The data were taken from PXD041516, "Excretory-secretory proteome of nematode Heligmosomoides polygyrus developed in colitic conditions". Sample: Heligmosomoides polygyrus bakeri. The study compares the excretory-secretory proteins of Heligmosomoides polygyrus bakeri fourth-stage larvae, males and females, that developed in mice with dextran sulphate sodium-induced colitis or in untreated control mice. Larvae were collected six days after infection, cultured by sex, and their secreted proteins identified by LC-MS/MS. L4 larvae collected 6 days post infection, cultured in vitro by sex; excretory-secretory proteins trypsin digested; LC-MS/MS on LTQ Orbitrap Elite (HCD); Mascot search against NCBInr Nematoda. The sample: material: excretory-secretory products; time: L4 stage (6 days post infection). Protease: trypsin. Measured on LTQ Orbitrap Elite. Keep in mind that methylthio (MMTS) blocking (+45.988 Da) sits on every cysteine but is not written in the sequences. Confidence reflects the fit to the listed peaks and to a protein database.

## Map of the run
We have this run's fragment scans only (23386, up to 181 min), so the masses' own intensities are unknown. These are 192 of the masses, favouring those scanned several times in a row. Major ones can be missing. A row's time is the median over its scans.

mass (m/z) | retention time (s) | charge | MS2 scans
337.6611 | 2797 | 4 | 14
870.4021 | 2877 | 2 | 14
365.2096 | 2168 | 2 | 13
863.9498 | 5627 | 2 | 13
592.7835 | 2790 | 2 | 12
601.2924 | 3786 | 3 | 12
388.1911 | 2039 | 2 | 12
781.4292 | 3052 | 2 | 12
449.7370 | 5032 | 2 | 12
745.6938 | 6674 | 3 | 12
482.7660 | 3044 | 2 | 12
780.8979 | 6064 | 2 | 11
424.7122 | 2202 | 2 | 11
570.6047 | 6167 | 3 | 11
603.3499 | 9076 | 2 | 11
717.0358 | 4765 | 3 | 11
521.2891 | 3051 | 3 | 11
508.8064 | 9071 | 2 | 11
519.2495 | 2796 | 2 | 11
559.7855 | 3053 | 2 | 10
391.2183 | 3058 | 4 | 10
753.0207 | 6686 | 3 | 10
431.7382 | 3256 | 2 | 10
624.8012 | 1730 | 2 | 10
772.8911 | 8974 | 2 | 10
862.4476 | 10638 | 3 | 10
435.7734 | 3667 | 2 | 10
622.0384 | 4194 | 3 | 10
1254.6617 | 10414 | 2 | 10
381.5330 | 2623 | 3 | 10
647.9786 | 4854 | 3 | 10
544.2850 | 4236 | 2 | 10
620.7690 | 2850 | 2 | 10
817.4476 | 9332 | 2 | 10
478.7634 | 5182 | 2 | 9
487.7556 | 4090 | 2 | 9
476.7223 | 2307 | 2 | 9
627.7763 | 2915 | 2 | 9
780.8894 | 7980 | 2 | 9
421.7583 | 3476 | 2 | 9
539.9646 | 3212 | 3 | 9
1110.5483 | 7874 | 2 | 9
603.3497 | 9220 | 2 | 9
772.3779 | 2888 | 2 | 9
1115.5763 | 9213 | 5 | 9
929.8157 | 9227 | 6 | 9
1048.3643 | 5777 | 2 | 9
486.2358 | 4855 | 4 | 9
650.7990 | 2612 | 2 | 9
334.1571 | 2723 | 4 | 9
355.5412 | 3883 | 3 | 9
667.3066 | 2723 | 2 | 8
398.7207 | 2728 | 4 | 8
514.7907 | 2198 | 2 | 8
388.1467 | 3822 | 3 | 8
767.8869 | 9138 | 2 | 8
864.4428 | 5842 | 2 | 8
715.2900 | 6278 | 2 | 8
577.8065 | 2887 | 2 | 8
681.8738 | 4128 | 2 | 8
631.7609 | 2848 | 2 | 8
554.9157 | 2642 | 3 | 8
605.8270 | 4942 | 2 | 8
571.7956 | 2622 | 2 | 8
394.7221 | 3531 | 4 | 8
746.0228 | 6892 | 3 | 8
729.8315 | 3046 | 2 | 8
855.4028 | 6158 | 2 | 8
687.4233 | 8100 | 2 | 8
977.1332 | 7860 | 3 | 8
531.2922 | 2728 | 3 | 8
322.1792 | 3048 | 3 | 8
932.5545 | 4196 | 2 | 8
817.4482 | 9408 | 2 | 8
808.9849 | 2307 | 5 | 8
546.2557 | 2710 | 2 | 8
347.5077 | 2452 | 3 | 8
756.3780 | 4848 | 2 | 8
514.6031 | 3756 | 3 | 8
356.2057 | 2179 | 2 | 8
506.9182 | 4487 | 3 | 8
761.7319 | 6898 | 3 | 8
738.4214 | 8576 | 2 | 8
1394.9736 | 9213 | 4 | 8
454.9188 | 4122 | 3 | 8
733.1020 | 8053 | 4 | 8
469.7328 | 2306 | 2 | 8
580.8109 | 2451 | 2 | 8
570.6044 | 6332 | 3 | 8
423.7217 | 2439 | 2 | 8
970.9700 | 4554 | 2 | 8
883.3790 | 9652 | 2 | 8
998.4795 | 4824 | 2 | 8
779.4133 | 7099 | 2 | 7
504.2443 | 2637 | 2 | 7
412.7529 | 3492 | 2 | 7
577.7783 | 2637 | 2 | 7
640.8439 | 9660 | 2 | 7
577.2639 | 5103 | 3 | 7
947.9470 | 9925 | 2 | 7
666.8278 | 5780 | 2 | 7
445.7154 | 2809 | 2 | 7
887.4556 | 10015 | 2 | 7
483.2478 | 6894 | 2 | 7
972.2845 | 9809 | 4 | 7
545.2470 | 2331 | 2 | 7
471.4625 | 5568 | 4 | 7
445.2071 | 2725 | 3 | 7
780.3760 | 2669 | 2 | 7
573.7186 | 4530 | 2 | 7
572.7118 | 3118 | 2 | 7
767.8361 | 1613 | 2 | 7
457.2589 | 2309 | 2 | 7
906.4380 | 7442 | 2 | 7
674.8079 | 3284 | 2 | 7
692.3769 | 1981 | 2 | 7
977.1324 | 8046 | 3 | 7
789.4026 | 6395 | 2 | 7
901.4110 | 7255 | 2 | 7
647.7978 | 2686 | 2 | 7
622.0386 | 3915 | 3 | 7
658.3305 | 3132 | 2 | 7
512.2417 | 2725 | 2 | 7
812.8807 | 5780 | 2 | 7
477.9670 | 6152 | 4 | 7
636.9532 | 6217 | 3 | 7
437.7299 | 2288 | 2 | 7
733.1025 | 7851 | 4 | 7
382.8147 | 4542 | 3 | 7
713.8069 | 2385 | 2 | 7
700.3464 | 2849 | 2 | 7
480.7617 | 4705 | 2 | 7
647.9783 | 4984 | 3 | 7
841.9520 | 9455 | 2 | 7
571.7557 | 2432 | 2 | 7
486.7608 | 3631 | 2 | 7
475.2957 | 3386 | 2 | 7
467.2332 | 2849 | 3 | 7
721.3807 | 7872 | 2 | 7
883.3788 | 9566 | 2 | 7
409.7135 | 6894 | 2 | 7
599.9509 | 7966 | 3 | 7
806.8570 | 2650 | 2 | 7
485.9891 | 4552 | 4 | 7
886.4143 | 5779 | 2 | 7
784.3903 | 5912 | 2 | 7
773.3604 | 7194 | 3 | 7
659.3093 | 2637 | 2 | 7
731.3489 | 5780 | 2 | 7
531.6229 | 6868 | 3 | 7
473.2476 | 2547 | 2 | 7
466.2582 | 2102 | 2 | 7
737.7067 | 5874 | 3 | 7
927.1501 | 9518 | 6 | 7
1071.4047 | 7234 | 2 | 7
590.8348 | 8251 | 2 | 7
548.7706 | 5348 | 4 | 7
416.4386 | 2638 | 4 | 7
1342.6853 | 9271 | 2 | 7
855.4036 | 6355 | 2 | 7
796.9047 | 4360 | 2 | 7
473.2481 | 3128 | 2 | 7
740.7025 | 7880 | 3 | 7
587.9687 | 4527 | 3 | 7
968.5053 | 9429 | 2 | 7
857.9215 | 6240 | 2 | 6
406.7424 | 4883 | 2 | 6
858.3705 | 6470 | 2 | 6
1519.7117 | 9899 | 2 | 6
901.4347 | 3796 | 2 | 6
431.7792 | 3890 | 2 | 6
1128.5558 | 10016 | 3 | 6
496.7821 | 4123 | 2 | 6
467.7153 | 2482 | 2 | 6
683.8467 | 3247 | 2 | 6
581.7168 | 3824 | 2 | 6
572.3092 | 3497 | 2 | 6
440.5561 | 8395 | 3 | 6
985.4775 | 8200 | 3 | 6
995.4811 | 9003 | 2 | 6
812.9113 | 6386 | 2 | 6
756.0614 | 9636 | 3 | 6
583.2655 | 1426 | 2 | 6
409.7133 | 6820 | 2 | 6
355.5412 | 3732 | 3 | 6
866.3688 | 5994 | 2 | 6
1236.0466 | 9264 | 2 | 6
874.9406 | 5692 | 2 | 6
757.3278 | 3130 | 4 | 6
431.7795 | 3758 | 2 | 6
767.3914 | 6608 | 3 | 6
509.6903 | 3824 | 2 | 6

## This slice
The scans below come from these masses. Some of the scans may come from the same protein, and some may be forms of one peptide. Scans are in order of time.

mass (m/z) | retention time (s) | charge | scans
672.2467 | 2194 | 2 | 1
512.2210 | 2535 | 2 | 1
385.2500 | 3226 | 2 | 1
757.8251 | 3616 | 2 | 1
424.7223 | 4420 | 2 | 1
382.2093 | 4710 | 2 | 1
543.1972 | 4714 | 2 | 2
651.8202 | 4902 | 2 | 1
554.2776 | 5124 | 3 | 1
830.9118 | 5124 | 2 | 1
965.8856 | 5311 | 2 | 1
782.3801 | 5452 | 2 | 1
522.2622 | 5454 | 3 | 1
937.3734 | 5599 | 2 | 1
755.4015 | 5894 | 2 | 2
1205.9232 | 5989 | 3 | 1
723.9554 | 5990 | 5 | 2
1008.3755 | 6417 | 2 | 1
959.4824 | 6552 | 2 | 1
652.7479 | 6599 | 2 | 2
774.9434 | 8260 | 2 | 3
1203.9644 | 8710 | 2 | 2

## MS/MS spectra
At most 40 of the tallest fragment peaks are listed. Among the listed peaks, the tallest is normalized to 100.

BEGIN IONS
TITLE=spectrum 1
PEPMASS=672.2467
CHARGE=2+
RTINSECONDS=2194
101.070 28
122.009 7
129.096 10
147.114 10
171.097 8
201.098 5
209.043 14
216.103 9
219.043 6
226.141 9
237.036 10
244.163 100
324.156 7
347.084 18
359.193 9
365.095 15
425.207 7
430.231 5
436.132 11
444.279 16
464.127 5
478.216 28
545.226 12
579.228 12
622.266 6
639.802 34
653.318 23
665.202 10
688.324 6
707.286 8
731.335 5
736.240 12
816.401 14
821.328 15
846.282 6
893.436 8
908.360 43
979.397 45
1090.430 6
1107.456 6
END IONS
Interpreted peaks:
m/z 101.070: imm Q
m/z 122.009: a1
m/z 147.114: y1
m/z 209.043: a2
m/z 237.036: b2
m/z 244.163: y2
m/z 347.084: b3-H2O
m/z 359.193: y3
m/z 365.095: b3
m/z 430.231: y4
m/z 436.132: b4
m/z 464.127: internal QCAD
m/z 545.226: y10-H2O^2
m/z 579.228: y5
m/z 707.286: y6
m/z 821.328: y7
m/z 908.360: y8
m/z 979.397: y9
m/z 1090.430: y10-NH3
m/z 1107.456: y10
Candidate: CSQASNQCADPK (prob. 99%)
Source protein: VWFA domain-containing protein (A0A183FQQ6)

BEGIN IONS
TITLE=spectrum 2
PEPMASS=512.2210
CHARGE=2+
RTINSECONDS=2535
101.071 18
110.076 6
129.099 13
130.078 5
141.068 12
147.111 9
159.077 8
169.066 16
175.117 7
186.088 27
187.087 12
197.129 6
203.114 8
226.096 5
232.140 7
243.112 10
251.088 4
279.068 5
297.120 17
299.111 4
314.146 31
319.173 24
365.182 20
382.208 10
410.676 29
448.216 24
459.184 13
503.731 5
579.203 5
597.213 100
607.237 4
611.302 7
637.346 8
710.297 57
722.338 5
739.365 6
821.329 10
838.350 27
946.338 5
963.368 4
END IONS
Interpreted peaks:
m/z 101.071: imm Q
m/z 175.117: y1
m/z 186.088: b2
m/z 232.140: y2
m/z 297.120: b3-NH3
m/z 299.111: y5^2
m/z 314.146: b3
m/z 319.173: y3
m/z 410.676: y7-H2O^2
m/z 448.216: y4
m/z 579.203: y5-H2O
m/z 597.213: y5
m/z 710.297: y6
m/z 821.329: y7-NH3
m/z 838.350: y7
Candidate: ANQLCESGR (prob. 99%)
Source protein: VWFA domain-containing protein (A0A183FQQ6)

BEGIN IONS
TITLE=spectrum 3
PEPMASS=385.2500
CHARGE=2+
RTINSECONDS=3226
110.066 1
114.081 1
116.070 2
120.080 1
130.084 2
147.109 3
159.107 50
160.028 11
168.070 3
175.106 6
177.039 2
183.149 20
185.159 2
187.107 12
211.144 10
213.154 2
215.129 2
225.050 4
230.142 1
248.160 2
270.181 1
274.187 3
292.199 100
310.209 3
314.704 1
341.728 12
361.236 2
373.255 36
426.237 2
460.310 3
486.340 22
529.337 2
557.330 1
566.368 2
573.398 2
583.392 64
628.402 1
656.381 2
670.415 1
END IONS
Interpreted peaks:
m/z 183.149: internal PI-CO
m/z 187.107: b2
m/z 211.144: internal PI
m/z 274.187: y2
m/z 292.199: y5^2
m/z 373.255: y3
m/z 486.340: y4
m/z 566.368: y5-NH3
m/z 583.392: y5
Candidate: SVPIVVR (prob. 90%)
Source protein: VWFA domain-containing protein (A0A183FQQ6)

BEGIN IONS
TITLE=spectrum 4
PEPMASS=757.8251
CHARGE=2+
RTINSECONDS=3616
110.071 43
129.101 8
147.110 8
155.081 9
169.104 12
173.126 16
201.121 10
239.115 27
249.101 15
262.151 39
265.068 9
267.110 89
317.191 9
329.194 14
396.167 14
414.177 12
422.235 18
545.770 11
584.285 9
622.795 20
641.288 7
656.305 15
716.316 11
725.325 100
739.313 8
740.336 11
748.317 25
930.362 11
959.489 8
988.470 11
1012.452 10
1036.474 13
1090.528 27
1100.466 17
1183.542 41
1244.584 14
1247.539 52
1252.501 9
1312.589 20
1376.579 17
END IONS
Interpreted peaks:
m/z 110.071: imm H
m/z 239.115: a2
m/z 249.101: b2-H2O
m/z 262.151: y2
m/z 267.110: b2
m/z 396.167: b3-H2O
m/z 414.177: b3
m/z 584.285: b5
m/z 725.325: prec-CH4SO^2
m/z 748.317: prec-H2O^2
m/z 930.362: y7
m/z 1036.474: y9-CH4SO
m/z 1100.466: y9
m/z 1183.542: y10-CH4SO
m/z 1247.539: y10
m/z 1252.501: b10
m/z 1312.589: y11-CH4SO
m/z 1376.579: y11
Candidate: HEFGLNEYM[Oxidation]DSR picked at isotope +1 (prob. 85%)
Source protein: VWFA domain-containing protein (A0A183FQQ6)

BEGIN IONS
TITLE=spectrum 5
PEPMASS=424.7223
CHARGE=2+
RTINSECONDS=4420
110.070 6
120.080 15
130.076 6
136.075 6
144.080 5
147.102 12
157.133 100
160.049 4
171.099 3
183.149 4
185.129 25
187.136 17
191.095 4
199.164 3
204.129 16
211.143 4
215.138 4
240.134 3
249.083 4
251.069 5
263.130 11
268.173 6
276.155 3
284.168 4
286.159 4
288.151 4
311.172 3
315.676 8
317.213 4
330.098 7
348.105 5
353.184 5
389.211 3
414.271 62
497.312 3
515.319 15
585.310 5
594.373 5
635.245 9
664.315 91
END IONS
Interpreted peaks:
m/z 157.133: a2
m/z 183.149: internal PL-CO
m/z 185.129: b2
m/z 211.143: internal PL
m/z 348.105: internal CTP
m/z 414.271: y4
m/z 497.312: y5-H2O
m/z 515.319: y5
m/z 664.315: y6
Candidate: AICTPLGK (prob. 98%)
Source protein: VWFA domain-containing protein (A0A183FQQ6)

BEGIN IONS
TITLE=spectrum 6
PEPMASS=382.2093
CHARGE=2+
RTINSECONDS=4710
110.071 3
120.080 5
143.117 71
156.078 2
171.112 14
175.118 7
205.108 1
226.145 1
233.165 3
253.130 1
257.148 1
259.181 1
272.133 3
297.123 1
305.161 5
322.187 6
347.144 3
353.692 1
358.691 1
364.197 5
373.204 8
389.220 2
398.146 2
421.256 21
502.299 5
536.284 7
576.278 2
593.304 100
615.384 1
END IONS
Interpreted peaks:
m/z 120.080: imm F
m/z 143.117: a2
m/z 171.112: b2
m/z 175.118: y1
m/z 305.161: y2-NH3
m/z 322.187: y2
m/z 353.692: y6^2
m/z 373.204: prec-H2O^2
m/z 421.256: y3
m/z 536.284: y4
m/z 576.278: y5-NH3
m/z 593.304: y5
Candidate: GLGDVFR (prob. 99%)
Source protein: VWFA domain-containing protein (A0A183FQQ6)

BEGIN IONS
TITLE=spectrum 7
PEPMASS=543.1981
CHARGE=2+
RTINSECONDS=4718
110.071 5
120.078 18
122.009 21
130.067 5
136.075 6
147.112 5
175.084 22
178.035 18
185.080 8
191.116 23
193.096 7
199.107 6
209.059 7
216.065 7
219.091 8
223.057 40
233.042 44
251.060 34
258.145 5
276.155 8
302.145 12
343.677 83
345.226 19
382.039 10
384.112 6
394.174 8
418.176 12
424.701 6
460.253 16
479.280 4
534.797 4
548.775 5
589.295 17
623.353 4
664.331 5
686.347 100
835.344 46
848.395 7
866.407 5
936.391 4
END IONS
Interpreted peaks:
m/z 122.009: a1
m/z 223.057: a2
m/z 233.042: b2-H2O
m/z 343.677: y6^2
m/z 345.226: y3
m/z 382.039: b3-H2O
m/z 418.176: y7^2
m/z 460.253: y4
m/z 589.295: y5
m/z 686.347: y6
m/z 835.344: y7
m/z 936.391: y8
Candidate: CTCPEDLGR (prob. 99%)
Source protein: VWFA domain-containing protein (A0A183FQQ6)

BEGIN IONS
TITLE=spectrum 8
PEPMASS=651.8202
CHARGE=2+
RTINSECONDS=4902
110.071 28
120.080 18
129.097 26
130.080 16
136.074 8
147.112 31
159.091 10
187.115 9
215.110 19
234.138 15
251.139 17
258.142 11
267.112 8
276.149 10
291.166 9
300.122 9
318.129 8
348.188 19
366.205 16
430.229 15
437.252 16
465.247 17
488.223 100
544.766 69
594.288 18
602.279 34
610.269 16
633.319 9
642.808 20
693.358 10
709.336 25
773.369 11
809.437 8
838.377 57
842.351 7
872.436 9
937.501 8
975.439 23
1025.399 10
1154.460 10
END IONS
Interpreted peaks:
m/z 110.071: imm H
m/z 147.112: y1
m/z 291.166: y3
m/z 348.188: y4
m/z 437.252: a4
m/z 465.247: b4
m/z 488.223: y9^2
m/z 544.766: y10^2
m/z 594.288: b5
m/z 602.279: y11^2
m/z 610.269: y6
m/z 642.808: prec-H2O^2
m/z 693.358: b6
m/z 709.336: y7
m/z 838.377: y8
m/z 842.351: b7
m/z 975.439: y9
Candidate: VDLHEVCIGGSK (prob. 90%)
Source protein: VWFA domain-containing protein (A0A183FQQ6)

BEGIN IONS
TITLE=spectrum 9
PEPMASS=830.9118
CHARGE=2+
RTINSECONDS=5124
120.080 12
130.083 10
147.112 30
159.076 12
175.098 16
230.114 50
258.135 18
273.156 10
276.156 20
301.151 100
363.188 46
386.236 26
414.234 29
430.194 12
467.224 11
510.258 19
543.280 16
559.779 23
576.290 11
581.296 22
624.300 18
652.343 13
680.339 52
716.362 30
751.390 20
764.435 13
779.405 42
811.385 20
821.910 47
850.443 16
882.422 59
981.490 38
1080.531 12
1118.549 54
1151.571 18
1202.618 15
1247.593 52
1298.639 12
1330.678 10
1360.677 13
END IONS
Interpreted peaks:
m/z 120.080: imm F
m/z 147.112: y1
m/z 159.076: b2
m/z 230.114: b3
m/z 273.156: a4
m/z 276.156: y2
m/z 301.151: b4
m/z 363.188: y3
m/z 414.234: b5
m/z 510.258: y4
m/z 543.280: b6
m/z 559.779: y10^2
m/z 576.290: b12^2
m/z 581.296: y5
m/z 624.300: y11^2
m/z 652.343: a7
m/z 680.339: b7
m/z 716.362: y13^2
m/z 779.405: b8
m/z 811.385: y7
m/z 821.910: prec-H2O^2
m/z 850.443: b9
m/z 882.422: y8
m/z 981.490: y9
m/z 1080.531: b11
m/z 1118.549: y10
m/z 1151.571: b12
m/z 1247.593: y11
m/z 1298.639: b13
m/z 1360.677: y12
Candidate: TGAAIEHVATEAFSEK (prob. 99%)
Source protein: VWFA domain-containing protein (A0A183FQQ6)

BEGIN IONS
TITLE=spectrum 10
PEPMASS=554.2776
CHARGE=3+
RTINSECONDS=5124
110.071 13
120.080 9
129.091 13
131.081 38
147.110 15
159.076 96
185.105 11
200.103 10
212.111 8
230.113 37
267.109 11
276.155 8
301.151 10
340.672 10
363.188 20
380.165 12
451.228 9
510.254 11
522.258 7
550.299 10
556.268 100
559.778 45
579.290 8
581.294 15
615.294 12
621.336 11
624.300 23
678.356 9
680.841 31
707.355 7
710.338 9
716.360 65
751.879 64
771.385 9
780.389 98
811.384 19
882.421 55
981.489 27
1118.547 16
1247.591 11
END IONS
Same neutral mass as scan 9, in a different charge state and at about the same time. Shared peaks include that scan's y7, y8, y9, y10, y10^2, y11, y11^2 and y13^2.
Interpreted peaks:
m/z 110.071: imm H
m/z 120.080: imm F
m/z 131.081: a2
m/z 159.076: b2
m/z 200.103: internal GAA
m/z 230.113: b3
m/z 267.109: internal EH
m/z 276.155: y2
m/z 301.151: b4
m/z 340.672: b7^2
m/z 363.188: y3
m/z 451.228: internal AIEH
m/z 510.254: y4
m/z 559.778: y10^2
m/z 581.294: y5
m/z 615.294: y11-H2O^2
m/z 624.300: y11^2
m/z 680.841: y12^2
m/z 707.355: y13-H2O^2
m/z 710.338: y6
m/z 716.360: y13^2
m/z 751.879: y14^2
m/z 771.385: y15-H2O^2
m/z 780.389: y15^2
m/z 811.384: y7
m/z 882.421: y8
m/z 981.489: y9
m/z 1118.547: y10
m/z 1247.591: y11
Candidate: TGAAIEHVATEAFSEK (prob. 99%)
Source protein: VWFA domain-containing protein (A0A183FQQ6)

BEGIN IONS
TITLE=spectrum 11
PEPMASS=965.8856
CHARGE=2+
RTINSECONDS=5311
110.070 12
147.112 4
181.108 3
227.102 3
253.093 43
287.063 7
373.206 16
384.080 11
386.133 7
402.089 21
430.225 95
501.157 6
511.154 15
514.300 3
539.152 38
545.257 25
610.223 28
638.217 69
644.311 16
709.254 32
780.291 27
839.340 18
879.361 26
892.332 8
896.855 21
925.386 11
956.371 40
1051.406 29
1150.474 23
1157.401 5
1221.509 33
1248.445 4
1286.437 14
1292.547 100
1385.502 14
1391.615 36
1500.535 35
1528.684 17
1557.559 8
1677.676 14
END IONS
Interpreted peaks:
m/z 110.070: imm H
m/z 147.112: y1
m/z 227.102: internal PE
m/z 253.093: b2
m/z 287.063: internal CH
m/z 373.206: y3
m/z 384.080: b3-H2O
m/z 386.133: internal CHV
m/z 402.089: b3
m/z 430.225: y4
m/z 501.157: internal DCHV
m/z 511.154: a4
m/z 539.152: b4
m/z 545.257: y5
m/z 610.223: a5
m/z 638.217: b5
m/z 709.254: b6
m/z 780.291: b7
m/z 839.340: y15^2
m/z 879.361: b8
m/z 892.332: b16^2
m/z 896.855: y16^2
m/z 956.371: prec-H2O^2
m/z 1051.406: y9
m/z 1150.474: y10
m/z 1157.401: b10
m/z 1221.509: y11
m/z 1286.437: b11
m/z 1292.547: y12
m/z 1385.502: b12
m/z 1391.615: y13
m/z 1500.535: b13
m/z 1528.684: y14
m/z 1557.559: b14
m/z 1677.676: y15
Candidate: HDCHVAAVCEEVDGPEK picked at isotope +1 (prob. 99%)
Source protein: VWFA domain-containing protein (A0A183FQQ6)

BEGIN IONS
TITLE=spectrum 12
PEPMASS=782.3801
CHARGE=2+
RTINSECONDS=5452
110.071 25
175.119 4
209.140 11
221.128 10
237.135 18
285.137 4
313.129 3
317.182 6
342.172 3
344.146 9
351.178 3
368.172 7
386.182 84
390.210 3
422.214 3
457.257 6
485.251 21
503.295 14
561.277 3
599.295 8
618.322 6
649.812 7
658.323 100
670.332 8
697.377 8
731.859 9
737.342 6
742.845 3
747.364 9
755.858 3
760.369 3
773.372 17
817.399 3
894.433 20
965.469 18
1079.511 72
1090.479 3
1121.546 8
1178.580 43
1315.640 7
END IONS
Interpreted peaks:
m/z 110.071: imm H
m/z 175.119: y1
m/z 209.140: internal HV-CO
m/z 221.128: a2
m/z 237.135: internal HV
m/z 285.137: internal FH
m/z 351.178: internal HVN
m/z 368.172: b3-H2O
m/z 386.182: b3
m/z 390.210: y3
m/z 422.214: internal HVNA
m/z 457.257: a4
m/z 485.251: b4
m/z 503.295: y4
m/z 599.295: b5
m/z 618.322: y5
m/z 649.812: y11-NH3^2
m/z 658.323: y11^2
m/z 670.332: b6
m/z 731.859: y12^2
m/z 747.364: y6
m/z 773.372: prec-H2O^2
m/z 817.399: b7
m/z 894.433: y7
m/z 965.469: y8
m/z 1079.511: y9
m/z 1178.580: y10
m/z 1315.640: y11
Candidate: TFHVNAFEDLNTR (prob. 99%)
Source protein: VWFA domain-containing protein (A0A183FQQ6)

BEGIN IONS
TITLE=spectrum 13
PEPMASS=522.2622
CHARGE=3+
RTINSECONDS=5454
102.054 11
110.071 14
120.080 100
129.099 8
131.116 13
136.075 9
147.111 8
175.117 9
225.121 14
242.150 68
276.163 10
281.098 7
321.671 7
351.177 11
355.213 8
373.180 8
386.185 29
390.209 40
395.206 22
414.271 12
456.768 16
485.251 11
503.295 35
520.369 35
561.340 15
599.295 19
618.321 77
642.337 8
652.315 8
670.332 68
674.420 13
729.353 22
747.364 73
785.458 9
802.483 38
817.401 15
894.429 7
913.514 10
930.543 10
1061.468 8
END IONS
Interpreted peaks:
m/z 102.054: imm E
m/z 110.071: imm H
m/z 120.080: imm F
m/z 175.117: y1
m/z 351.177: internal HVN
m/z 373.180: y3-NH3
m/z 386.185: b3
m/z 390.209: y3
m/z 485.251: b4
m/z 503.295: y4
m/z 599.295: b5
m/z 618.321: y5
m/z 642.337: a6
m/z 652.315: b6-H2O
m/z 670.332: b6
m/z 729.353: y6-H2O
m/z 747.364: y6
m/z 817.401: b7
m/z 894.429: y7
m/z 1061.468: b9
Candidate: TFHVNAFEDLNTR picked at isotope +1 (prob. 90%)
Source protein: VWFA domain-containing protein (A0A183FQQ6)

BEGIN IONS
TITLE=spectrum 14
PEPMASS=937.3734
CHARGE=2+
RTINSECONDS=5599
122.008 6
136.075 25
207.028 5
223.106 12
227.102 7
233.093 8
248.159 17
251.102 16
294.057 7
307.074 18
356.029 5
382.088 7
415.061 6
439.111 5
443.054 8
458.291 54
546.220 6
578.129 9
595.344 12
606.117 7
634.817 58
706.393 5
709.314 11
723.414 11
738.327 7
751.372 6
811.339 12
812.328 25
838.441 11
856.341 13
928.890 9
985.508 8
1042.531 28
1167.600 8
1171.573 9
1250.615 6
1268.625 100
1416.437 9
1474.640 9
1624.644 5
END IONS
Interpreted peaks:
m/z 136.075: imm Y
m/z 223.106: a2
m/z 227.102: internal PE
m/z 233.093: b2-H2O
m/z 248.159: y2
m/z 251.102: b2
m/z 294.057: internal SCG
m/z 382.088: b3-H2O
m/z 439.111: b4-H2O
m/z 443.054: internal SCGC
m/z 546.220: internal PEGFD
m/z 606.117: b5
m/z 634.817: y11^2
m/z 706.393: y6-NH3
m/z 709.314: y12^2
m/z 723.414: y6
m/z 812.328: y14^2
m/z 838.441: y7
m/z 985.508: y8
m/z 1042.531: y9
m/z 1171.573: y10
m/z 1250.615: y11-H2O
m/z 1268.625: y11
m/z 1416.437: b12
m/z 1474.640: y13
Candidate: YSCGCPEGFDQHPITK (prob. 99%)
Source protein: VWFA domain-containing protein (A0A183FQQ6)

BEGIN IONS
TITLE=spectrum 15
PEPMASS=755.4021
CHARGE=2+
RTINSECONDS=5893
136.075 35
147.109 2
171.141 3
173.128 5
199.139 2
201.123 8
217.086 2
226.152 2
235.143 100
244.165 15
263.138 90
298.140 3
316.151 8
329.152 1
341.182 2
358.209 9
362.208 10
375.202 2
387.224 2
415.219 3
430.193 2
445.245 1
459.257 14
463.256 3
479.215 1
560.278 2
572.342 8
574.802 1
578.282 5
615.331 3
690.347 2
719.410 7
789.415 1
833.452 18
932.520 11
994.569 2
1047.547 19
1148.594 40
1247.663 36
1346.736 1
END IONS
Interpreted peaks:
m/z 136.075: imm Y
m/z 173.128: internal VT-CO
m/z 201.123: internal VT
m/z 235.143: a2
m/z 244.165: y2
m/z 263.138: b2
m/z 298.140: internal VTD-H2O
m/z 316.151: internal VTD
m/z 341.182: y3-NH3
m/z 358.209: y3
m/z 362.208: b3
m/z 375.202: internal NFI
m/z 415.219: internal VVTD
m/z 430.193: internal TDVN
m/z 445.245: b4-H2O
m/z 459.257: y4
m/z 463.256: b4
m/z 572.342: y5
m/z 574.802: y10^2
m/z 578.282: b5
m/z 615.331: y11-H2O^2
m/z 719.410: y6
m/z 833.452: y7
m/z 932.520: y8
m/z 1047.547: y9
m/z 1148.594: y10
m/z 1247.663: y11
m/z 1346.736: y12
Candidate: YVVTDVNFITNPK (prob. 99%)
Source protein: VWFA domain-containing protein (A0A183FQQ6)

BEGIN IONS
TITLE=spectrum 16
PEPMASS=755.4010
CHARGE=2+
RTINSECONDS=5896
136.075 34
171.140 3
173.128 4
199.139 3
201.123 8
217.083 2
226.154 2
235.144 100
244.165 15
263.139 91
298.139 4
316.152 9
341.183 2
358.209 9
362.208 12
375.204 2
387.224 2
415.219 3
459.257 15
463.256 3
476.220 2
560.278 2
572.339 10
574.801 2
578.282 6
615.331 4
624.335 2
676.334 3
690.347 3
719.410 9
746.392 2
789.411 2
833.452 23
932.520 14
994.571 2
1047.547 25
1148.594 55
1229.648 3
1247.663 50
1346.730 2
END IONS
The same precursor as scan 15 and at about the same time. Shared peaks include scan 15's y6, y7, y8, y9, y10, y10^2, y11 and y12.
Interpreted peaks:
m/z 136.075: imm Y
m/z 173.128: internal VT-CO
m/z 201.123: internal VT
m/z 217.083: internal TD
m/z 226.154: y2-H2O
m/z 235.144: a2
m/z 244.165: y2
m/z 263.139: b2
m/z 298.139: internal VTD-H2O
m/z 316.152: internal VTD
m/z 341.183: y3-NH3
m/z 358.209: y3
m/z 362.208: b3
m/z 375.204: internal NFI
m/z 415.219: internal VVTD
m/z 459.257: y4
m/z 463.256: b4
m/z 572.339: y5
m/z 574.801: y10^2
m/z 578.282: b5
m/z 615.331: y11-H2O^2
m/z 624.335: y11^2
m/z 719.410: y6
m/z 746.392: prec-H2O^2
m/z 833.452: y7
m/z 932.520: y8
m/z 1047.547: y9
m/z 1148.594: y10
m/z 1229.648: y11-H2O
m/z 1247.663: y11
m/z 1346.730: y12
Candidate: YVVTDVNFITNPK (prob. 99%)
Source protein: VWFA domain-containing protein (A0A183FQQ6)

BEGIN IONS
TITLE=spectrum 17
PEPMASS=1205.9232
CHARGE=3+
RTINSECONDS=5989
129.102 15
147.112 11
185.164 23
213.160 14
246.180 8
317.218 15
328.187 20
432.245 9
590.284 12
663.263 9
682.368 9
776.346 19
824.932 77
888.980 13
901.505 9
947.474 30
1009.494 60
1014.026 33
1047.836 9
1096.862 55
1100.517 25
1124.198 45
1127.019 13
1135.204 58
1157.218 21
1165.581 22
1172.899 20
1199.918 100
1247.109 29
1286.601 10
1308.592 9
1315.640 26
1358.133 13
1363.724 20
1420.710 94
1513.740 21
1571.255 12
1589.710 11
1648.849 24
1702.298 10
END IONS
Interpreted peaks:
m/z 129.102: y1-H2O
m/z 147.112: y1
m/z 185.164: a2
m/z 213.160: b2
m/z 246.180: y2
m/z 317.218: y3
m/z 328.187: b3
m/z 432.245: y4
m/z 590.284: b5
m/z 682.368: y12^2
m/z 776.346: b7
m/z 824.932: y15^2
m/z 888.980: y16^2
m/z 901.505: y8
m/z 1014.026: y18^2
m/z 1096.862: y29^3
m/z 1127.019: b20^2
m/z 1135.204: y30^3
m/z 1165.581: y21^2
m/z 1172.899: y31^3
m/z 1199.918: prec-H2O^3
m/z 1247.109: y22^2
m/z 1286.601: b11
m/z 1308.592: b23^2
m/z 1315.640: y23^2
m/z 1358.133: b24^2
m/z 1363.724: y12
m/z 1420.710: y25^2
m/z 1513.740: y27^2
m/z 1571.255: y28^2
m/z 1589.710: b14
m/z 1648.849: y15
m/z 1702.298: y30^2
Candidate: VIDFDGEPLHYSTDYSKPTSPEHVQIVEDAVK (prob. 99%)
Source protein: VWFA domain-containing protein (A0A183FQQ6)

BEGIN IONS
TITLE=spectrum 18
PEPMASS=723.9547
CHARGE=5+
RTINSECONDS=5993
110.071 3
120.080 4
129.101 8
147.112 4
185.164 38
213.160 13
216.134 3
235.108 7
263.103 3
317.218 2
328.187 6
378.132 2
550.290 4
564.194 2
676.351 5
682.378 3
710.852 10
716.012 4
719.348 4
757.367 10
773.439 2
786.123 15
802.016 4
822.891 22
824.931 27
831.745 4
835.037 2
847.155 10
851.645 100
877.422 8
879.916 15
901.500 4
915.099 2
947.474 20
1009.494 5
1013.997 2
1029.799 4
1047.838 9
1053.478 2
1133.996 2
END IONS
Same neutral mass as scan 17, at another charge and at about the same time. Shared peaks include that scan's b2, b3, y1, y3, y8 and y15^2.
Interpreted peaks:
m/z 110.071: imm H
m/z 120.080: imm F
m/z 129.101: y1-H2O
m/z 147.112: y1
m/z 185.164: a2
m/z 213.160: b2
m/z 317.218: y3
m/z 328.187: b3
m/z 378.132: internal DFD
m/z 550.290: y15^3
m/z 676.351: y18^3
m/z 773.439: y7
m/z 824.931: y15^2
m/z 831.745: y22^3
m/z 877.422: y23^3
m/z 901.500: y8
m/z 947.474: y25^3
m/z 1009.494: y27^3
m/z 1047.838: y28^3
Candidate: VIDFDGEPLHYSTDYSKPTSPEHVQIVEDAVK (prob. 90%)
Source protein: VWFA domain-containing protein (A0A183FQQ6)

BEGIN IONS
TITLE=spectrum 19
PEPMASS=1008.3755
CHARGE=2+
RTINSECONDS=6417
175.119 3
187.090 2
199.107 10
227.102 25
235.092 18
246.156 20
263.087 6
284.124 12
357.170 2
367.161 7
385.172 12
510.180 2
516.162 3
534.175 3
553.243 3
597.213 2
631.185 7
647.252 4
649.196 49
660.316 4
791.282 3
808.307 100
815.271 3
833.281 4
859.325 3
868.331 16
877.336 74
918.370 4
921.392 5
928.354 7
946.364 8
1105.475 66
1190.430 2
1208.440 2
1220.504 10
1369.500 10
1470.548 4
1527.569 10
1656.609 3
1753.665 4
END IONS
Interpreted peaks:
m/z 175.119: y1
m/z 199.107: internal PE-CO
m/z 227.102: internal PE
m/z 235.092: a2
m/z 246.156: y2
m/z 263.087: b2
m/z 284.124: internal PEG
m/z 385.172: internal PEGT
m/z 510.180: y4
m/z 553.243: y10^2
m/z 597.213: y5
m/z 647.252: b6
m/z 649.196: internal PEGTCD
m/z 791.282: y7-NH3
m/z 808.307: y7
m/z 868.331: y16-H2O^2
m/z 877.336: y16^2
m/z 921.392: y8
m/z 1105.475: y10
m/z 1190.430: b11-H2O
m/z 1208.440: b11
m/z 1220.504: y11
m/z 1369.500: y12
m/z 1470.548: y13
m/z 1527.569: y14
m/z 1656.609: y15
m/z 1753.665: y16
Candidate: CLPEGTCDPSIPNSCDAR (prob. 99%)
Source protein: VWFA domain-containing protein (A0A183FQQ6)

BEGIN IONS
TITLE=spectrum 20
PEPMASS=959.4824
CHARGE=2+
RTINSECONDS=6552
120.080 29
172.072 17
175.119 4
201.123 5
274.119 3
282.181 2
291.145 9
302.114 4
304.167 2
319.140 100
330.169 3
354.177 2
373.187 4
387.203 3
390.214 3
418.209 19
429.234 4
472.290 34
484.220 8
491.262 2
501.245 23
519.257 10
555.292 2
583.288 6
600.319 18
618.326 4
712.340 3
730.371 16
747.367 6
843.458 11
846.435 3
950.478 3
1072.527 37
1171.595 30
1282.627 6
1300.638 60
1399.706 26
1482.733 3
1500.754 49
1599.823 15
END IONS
Interpreted peaks:
m/z 120.080: imm F
m/z 172.072: b2
m/z 175.119: y1
m/z 201.123: internal VT
m/z 291.145: a3
m/z 302.114: b3-NH3
m/z 304.167: internal GFV
m/z 319.140: b3
m/z 390.214: a4
m/z 418.209: b4
m/z 429.234: internal VTVE
m/z 472.290: y4
m/z 491.262: a5
m/z 501.245: b5-H2O
m/z 519.257: b5
m/z 600.319: b6-H2O
m/z 618.326: b6
m/z 730.371: y6
m/z 747.367: b7
m/z 843.458: y7
m/z 846.435: b8
m/z 950.478: prec-H2O^2
m/z 1072.527: y9
m/z 1171.595: y10
m/z 1282.627: y11-H2O
m/z 1300.638: y11
m/z 1399.706: y12
m/z 1482.733: y13-H2O
m/z 1500.754: y13
m/z 1599.823: y14
Candidate: NGFVTVEVNDIEEPSLR (prob. 99%)
Source protein: VWFA domain-containing protein (A0A183FQQ6)

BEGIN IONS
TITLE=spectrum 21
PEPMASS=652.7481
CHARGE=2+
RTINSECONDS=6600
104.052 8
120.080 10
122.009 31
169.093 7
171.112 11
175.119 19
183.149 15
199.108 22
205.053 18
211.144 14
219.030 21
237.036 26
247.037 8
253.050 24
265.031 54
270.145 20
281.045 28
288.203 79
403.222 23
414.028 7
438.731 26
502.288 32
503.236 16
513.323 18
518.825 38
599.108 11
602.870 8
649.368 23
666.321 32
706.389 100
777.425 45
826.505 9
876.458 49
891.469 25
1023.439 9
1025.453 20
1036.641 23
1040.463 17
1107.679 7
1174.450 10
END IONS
Interpreted peaks:
m/z 120.080: imm F
m/z 122.009: a1
m/z 175.119: y1
m/z 237.036: a2
m/z 265.031: b2
m/z 288.203: y2
m/z 414.028: b3
m/z 599.108: b5
m/z 649.368: y5
m/z 706.389: y6
m/z 777.425: y7
m/z 891.469: y8
m/z 1023.439: y9-NH3
m/z 1040.463: y9
Candidate: CDCNAGFVDLR (prob. 99%)
Source protein: VWFA domain-containing protein (A0A183FQQ6)

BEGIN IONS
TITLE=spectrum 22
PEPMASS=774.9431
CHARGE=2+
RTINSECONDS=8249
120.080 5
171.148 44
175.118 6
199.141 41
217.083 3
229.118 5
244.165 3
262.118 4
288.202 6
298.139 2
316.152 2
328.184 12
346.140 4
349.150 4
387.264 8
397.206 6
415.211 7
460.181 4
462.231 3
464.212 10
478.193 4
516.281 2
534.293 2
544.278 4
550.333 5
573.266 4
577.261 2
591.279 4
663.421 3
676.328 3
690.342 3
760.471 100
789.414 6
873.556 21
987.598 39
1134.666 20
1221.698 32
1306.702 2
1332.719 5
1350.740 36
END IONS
Interpreted peaks:
m/z 120.080: imm F
m/z 171.148: a2
m/z 175.118: y1
m/z 199.141: b2
m/z 217.083: internal ES
m/z 229.118: internal VE
m/z 262.118: internal FN
m/z 288.202: y2
m/z 298.139: internal VES-H2O
m/z 316.152: internal VES
m/z 328.184: b3
m/z 349.150: internal SFN
m/z 397.206: b4-H2O
m/z 462.231: internal SFNL
m/z 478.193: internal ESFN
m/z 544.278: b5-H2O
m/z 550.333: y4
m/z 663.421: y5
m/z 676.328: b6
m/z 760.471: y6
m/z 789.414: b7
m/z 873.556: y7
m/z 987.598: y8
m/z 1134.666: y9
m/z 1221.698: y10
m/z 1332.719: y11-H2O
m/z 1350.740: y11
Candidate: VVESFNLPLYVIR (prob. 99%)
Source protein: VWFA domain-containing protein (A0A183FQQ6)

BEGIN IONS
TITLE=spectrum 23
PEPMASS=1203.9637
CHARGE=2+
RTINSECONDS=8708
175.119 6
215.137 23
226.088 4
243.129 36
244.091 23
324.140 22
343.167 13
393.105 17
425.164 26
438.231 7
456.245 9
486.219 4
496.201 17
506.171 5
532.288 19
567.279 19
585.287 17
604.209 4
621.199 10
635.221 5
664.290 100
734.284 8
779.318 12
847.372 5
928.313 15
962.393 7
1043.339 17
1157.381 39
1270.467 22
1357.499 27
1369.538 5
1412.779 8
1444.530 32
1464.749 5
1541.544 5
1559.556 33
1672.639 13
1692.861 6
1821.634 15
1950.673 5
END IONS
Interpreted peaks:
m/z 175.119: y1
m/z 215.137: a2
m/z 244.091: internal NE
m/z 425.164: y3
m/z 438.231: b4-H2O
m/z 456.245: b4
m/z 496.201: y4
m/z 506.171: internal NECL
m/z 567.279: b5-H2O
m/z 585.287: b5
m/z 664.290: y6
m/z 734.284: b6
m/z 779.318: y7
m/z 847.372: b7
m/z 928.313: y8
m/z 962.393: b8
m/z 1043.339: y9
m/z 1157.381: y10
m/z 1270.467: y11
m/z 1357.499: y12
m/z 1444.530: y13
m/z 1541.544: y14-H2O
m/z 1559.556: y14
m/z 1672.639: y15
m/z 1821.634: y16
m/z 1950.673: y17
Candidate: ELVNECLDSSLNDCDPAATCR picked at isotope +1 (prob. 99%)
Source protein: VWFA domain-containing protein (A0A183FQQ6)

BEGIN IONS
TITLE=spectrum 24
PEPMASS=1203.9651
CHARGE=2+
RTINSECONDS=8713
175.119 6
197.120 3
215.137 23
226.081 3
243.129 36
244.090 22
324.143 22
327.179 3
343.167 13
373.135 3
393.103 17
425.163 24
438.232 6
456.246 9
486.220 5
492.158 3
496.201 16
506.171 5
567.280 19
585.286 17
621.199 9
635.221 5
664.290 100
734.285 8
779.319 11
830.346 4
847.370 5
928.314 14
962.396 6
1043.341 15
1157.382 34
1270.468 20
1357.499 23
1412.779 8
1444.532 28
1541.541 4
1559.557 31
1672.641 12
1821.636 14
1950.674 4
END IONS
Interpreted peaks:
m/z 175.119: y1
m/z 215.137: a2
m/z 226.081: internal NE-H2O
m/z 244.090: internal NE
m/z 425.163: y3
m/z 438.232: b4-H2O
m/z 456.246: b4
m/z 492.158: internal VNEC
m/z 496.201: y4
m/z 506.171: internal NECL
m/z 567.280: b5-H2O
m/z 585.286: b5
m/z 664.290: y6
m/z 734.285: b6
m/z 779.319: y7
m/z 830.346: b7-NH3
m/z 847.370: b7
m/z 928.314: y8
m/z 962.396: b8
m/z 1043.341: y9
m/z 1157.382: y10
m/z 1270.468: y11
m/z 1357.499: y12
m/z 1444.532: y13
m/z 1541.541: y14-H2O
m/z 1559.557: y14
m/z 1672.641: y15
m/z 1821.636: y16
m/z 1950.674: y17
Candidate: ELVNECLDSSLNDCDPAATCR picked at isotope +1 (prob. 99%)
Source protein: VWFA domain-containing protein (A0A183FQQ6)

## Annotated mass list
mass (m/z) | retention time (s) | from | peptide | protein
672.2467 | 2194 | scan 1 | CSQASNQCADPK | VWFA domain-containing protein (A0A183FQQ6)
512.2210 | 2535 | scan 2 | ANQLCESGR | VWFA domain-containing protein (A0A183FQQ6)
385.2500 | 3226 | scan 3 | SVPIVVR | VWFA domain-containing protein (A0A183FQQ6)
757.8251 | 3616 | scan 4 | HEFGLNEYM[Oxidation]DSR picked at isotope +1 | VWFA domain-containing protein (A0A183FQQ6)
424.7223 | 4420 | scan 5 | AICTPLGK | VWFA domain-containing protein (A0A183FQQ6)
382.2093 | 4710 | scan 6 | GLGDVFR | VWFA domain-containing protein (A0A183FQQ6)
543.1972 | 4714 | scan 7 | CTCPEDLGR | VWFA domain-containing protein (A0A183FQQ6)
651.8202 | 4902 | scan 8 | VDLHEVCIGGSK | VWFA domain-containing protein (A0A183FQQ6)
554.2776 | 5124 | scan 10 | TGAAIEHVATEAFSEK | VWFA domain-containing protein (A0A183FQQ6)
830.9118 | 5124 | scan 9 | TGAAIEHVATEAFSEK | VWFA domain-containing protein (A0A183FQQ6)
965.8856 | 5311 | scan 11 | HDCHVAAVCEEVDGPEK picked at isotope +1 | VWFA domain-containing protein (A0A183FQQ6)
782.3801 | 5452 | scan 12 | TFHVNAFEDLNTR | VWFA domain-containing protein (A0A183FQQ6)
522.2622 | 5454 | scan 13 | TFHVNAFEDLNTR picked at isotope +1 | VWFA domain-containing protein (A0A183FQQ6)
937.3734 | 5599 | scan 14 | YSCGCPEGFDQHPITK | VWFA domain-containing protein (A0A183FQQ6)
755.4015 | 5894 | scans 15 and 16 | YVVTDVNFITNPK | VWFA domain-containing protein (A0A183FQQ6)
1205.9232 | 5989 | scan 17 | VIDFDGEPLHYSTDYSKPTSPEHVQIVEDAVK | VWFA domain-containing protein (A0A183FQQ6)
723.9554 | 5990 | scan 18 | VIDFDGEPLHYSTDYSKPTSPEHVQIVEDAVK | VWFA domain-containing protein (A0A183FQQ6)
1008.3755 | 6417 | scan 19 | CLPEGTCDPSIPNSCDAR | VWFA domain-containing protein (A0A183FQQ6)
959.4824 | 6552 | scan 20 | NGFVTVEVNDIEEPSLR | VWFA domain-containing protein (A0A183FQQ6)
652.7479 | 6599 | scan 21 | CDCNAGFVDLR | VWFA domain-containing protein (A0A183FQQ6)
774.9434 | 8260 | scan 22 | VVESFNLPLYVIR | VWFA domain-containing protein (A0A183FQQ6)
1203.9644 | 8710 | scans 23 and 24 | ELVNECLDSSLNDCDPAATCR picked at isotope +1 | VWFA domain-containing protein (A0A183FQQ6)

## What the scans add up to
- Scans 1, 2, 3, 4, 5, 6, 7, 8, 9, 10, 11, 12, 13, 14, 15, 16, 17, 18, 19, 20, 21, 22, 23 and 24: 19 peptides of VWFA domain-containing protein (A0A183FQQ6). These scans cover residues 91-102, 205-216, 234-249, 313-325, 371-386, 398-406, 485-502, 681-689, 793-809, 832-852, 1002-1013, 1034-1079, 1087-1099, 1212-1224, 1285-1301, 1371-1378 and 1518-1528 of its 1786 residues.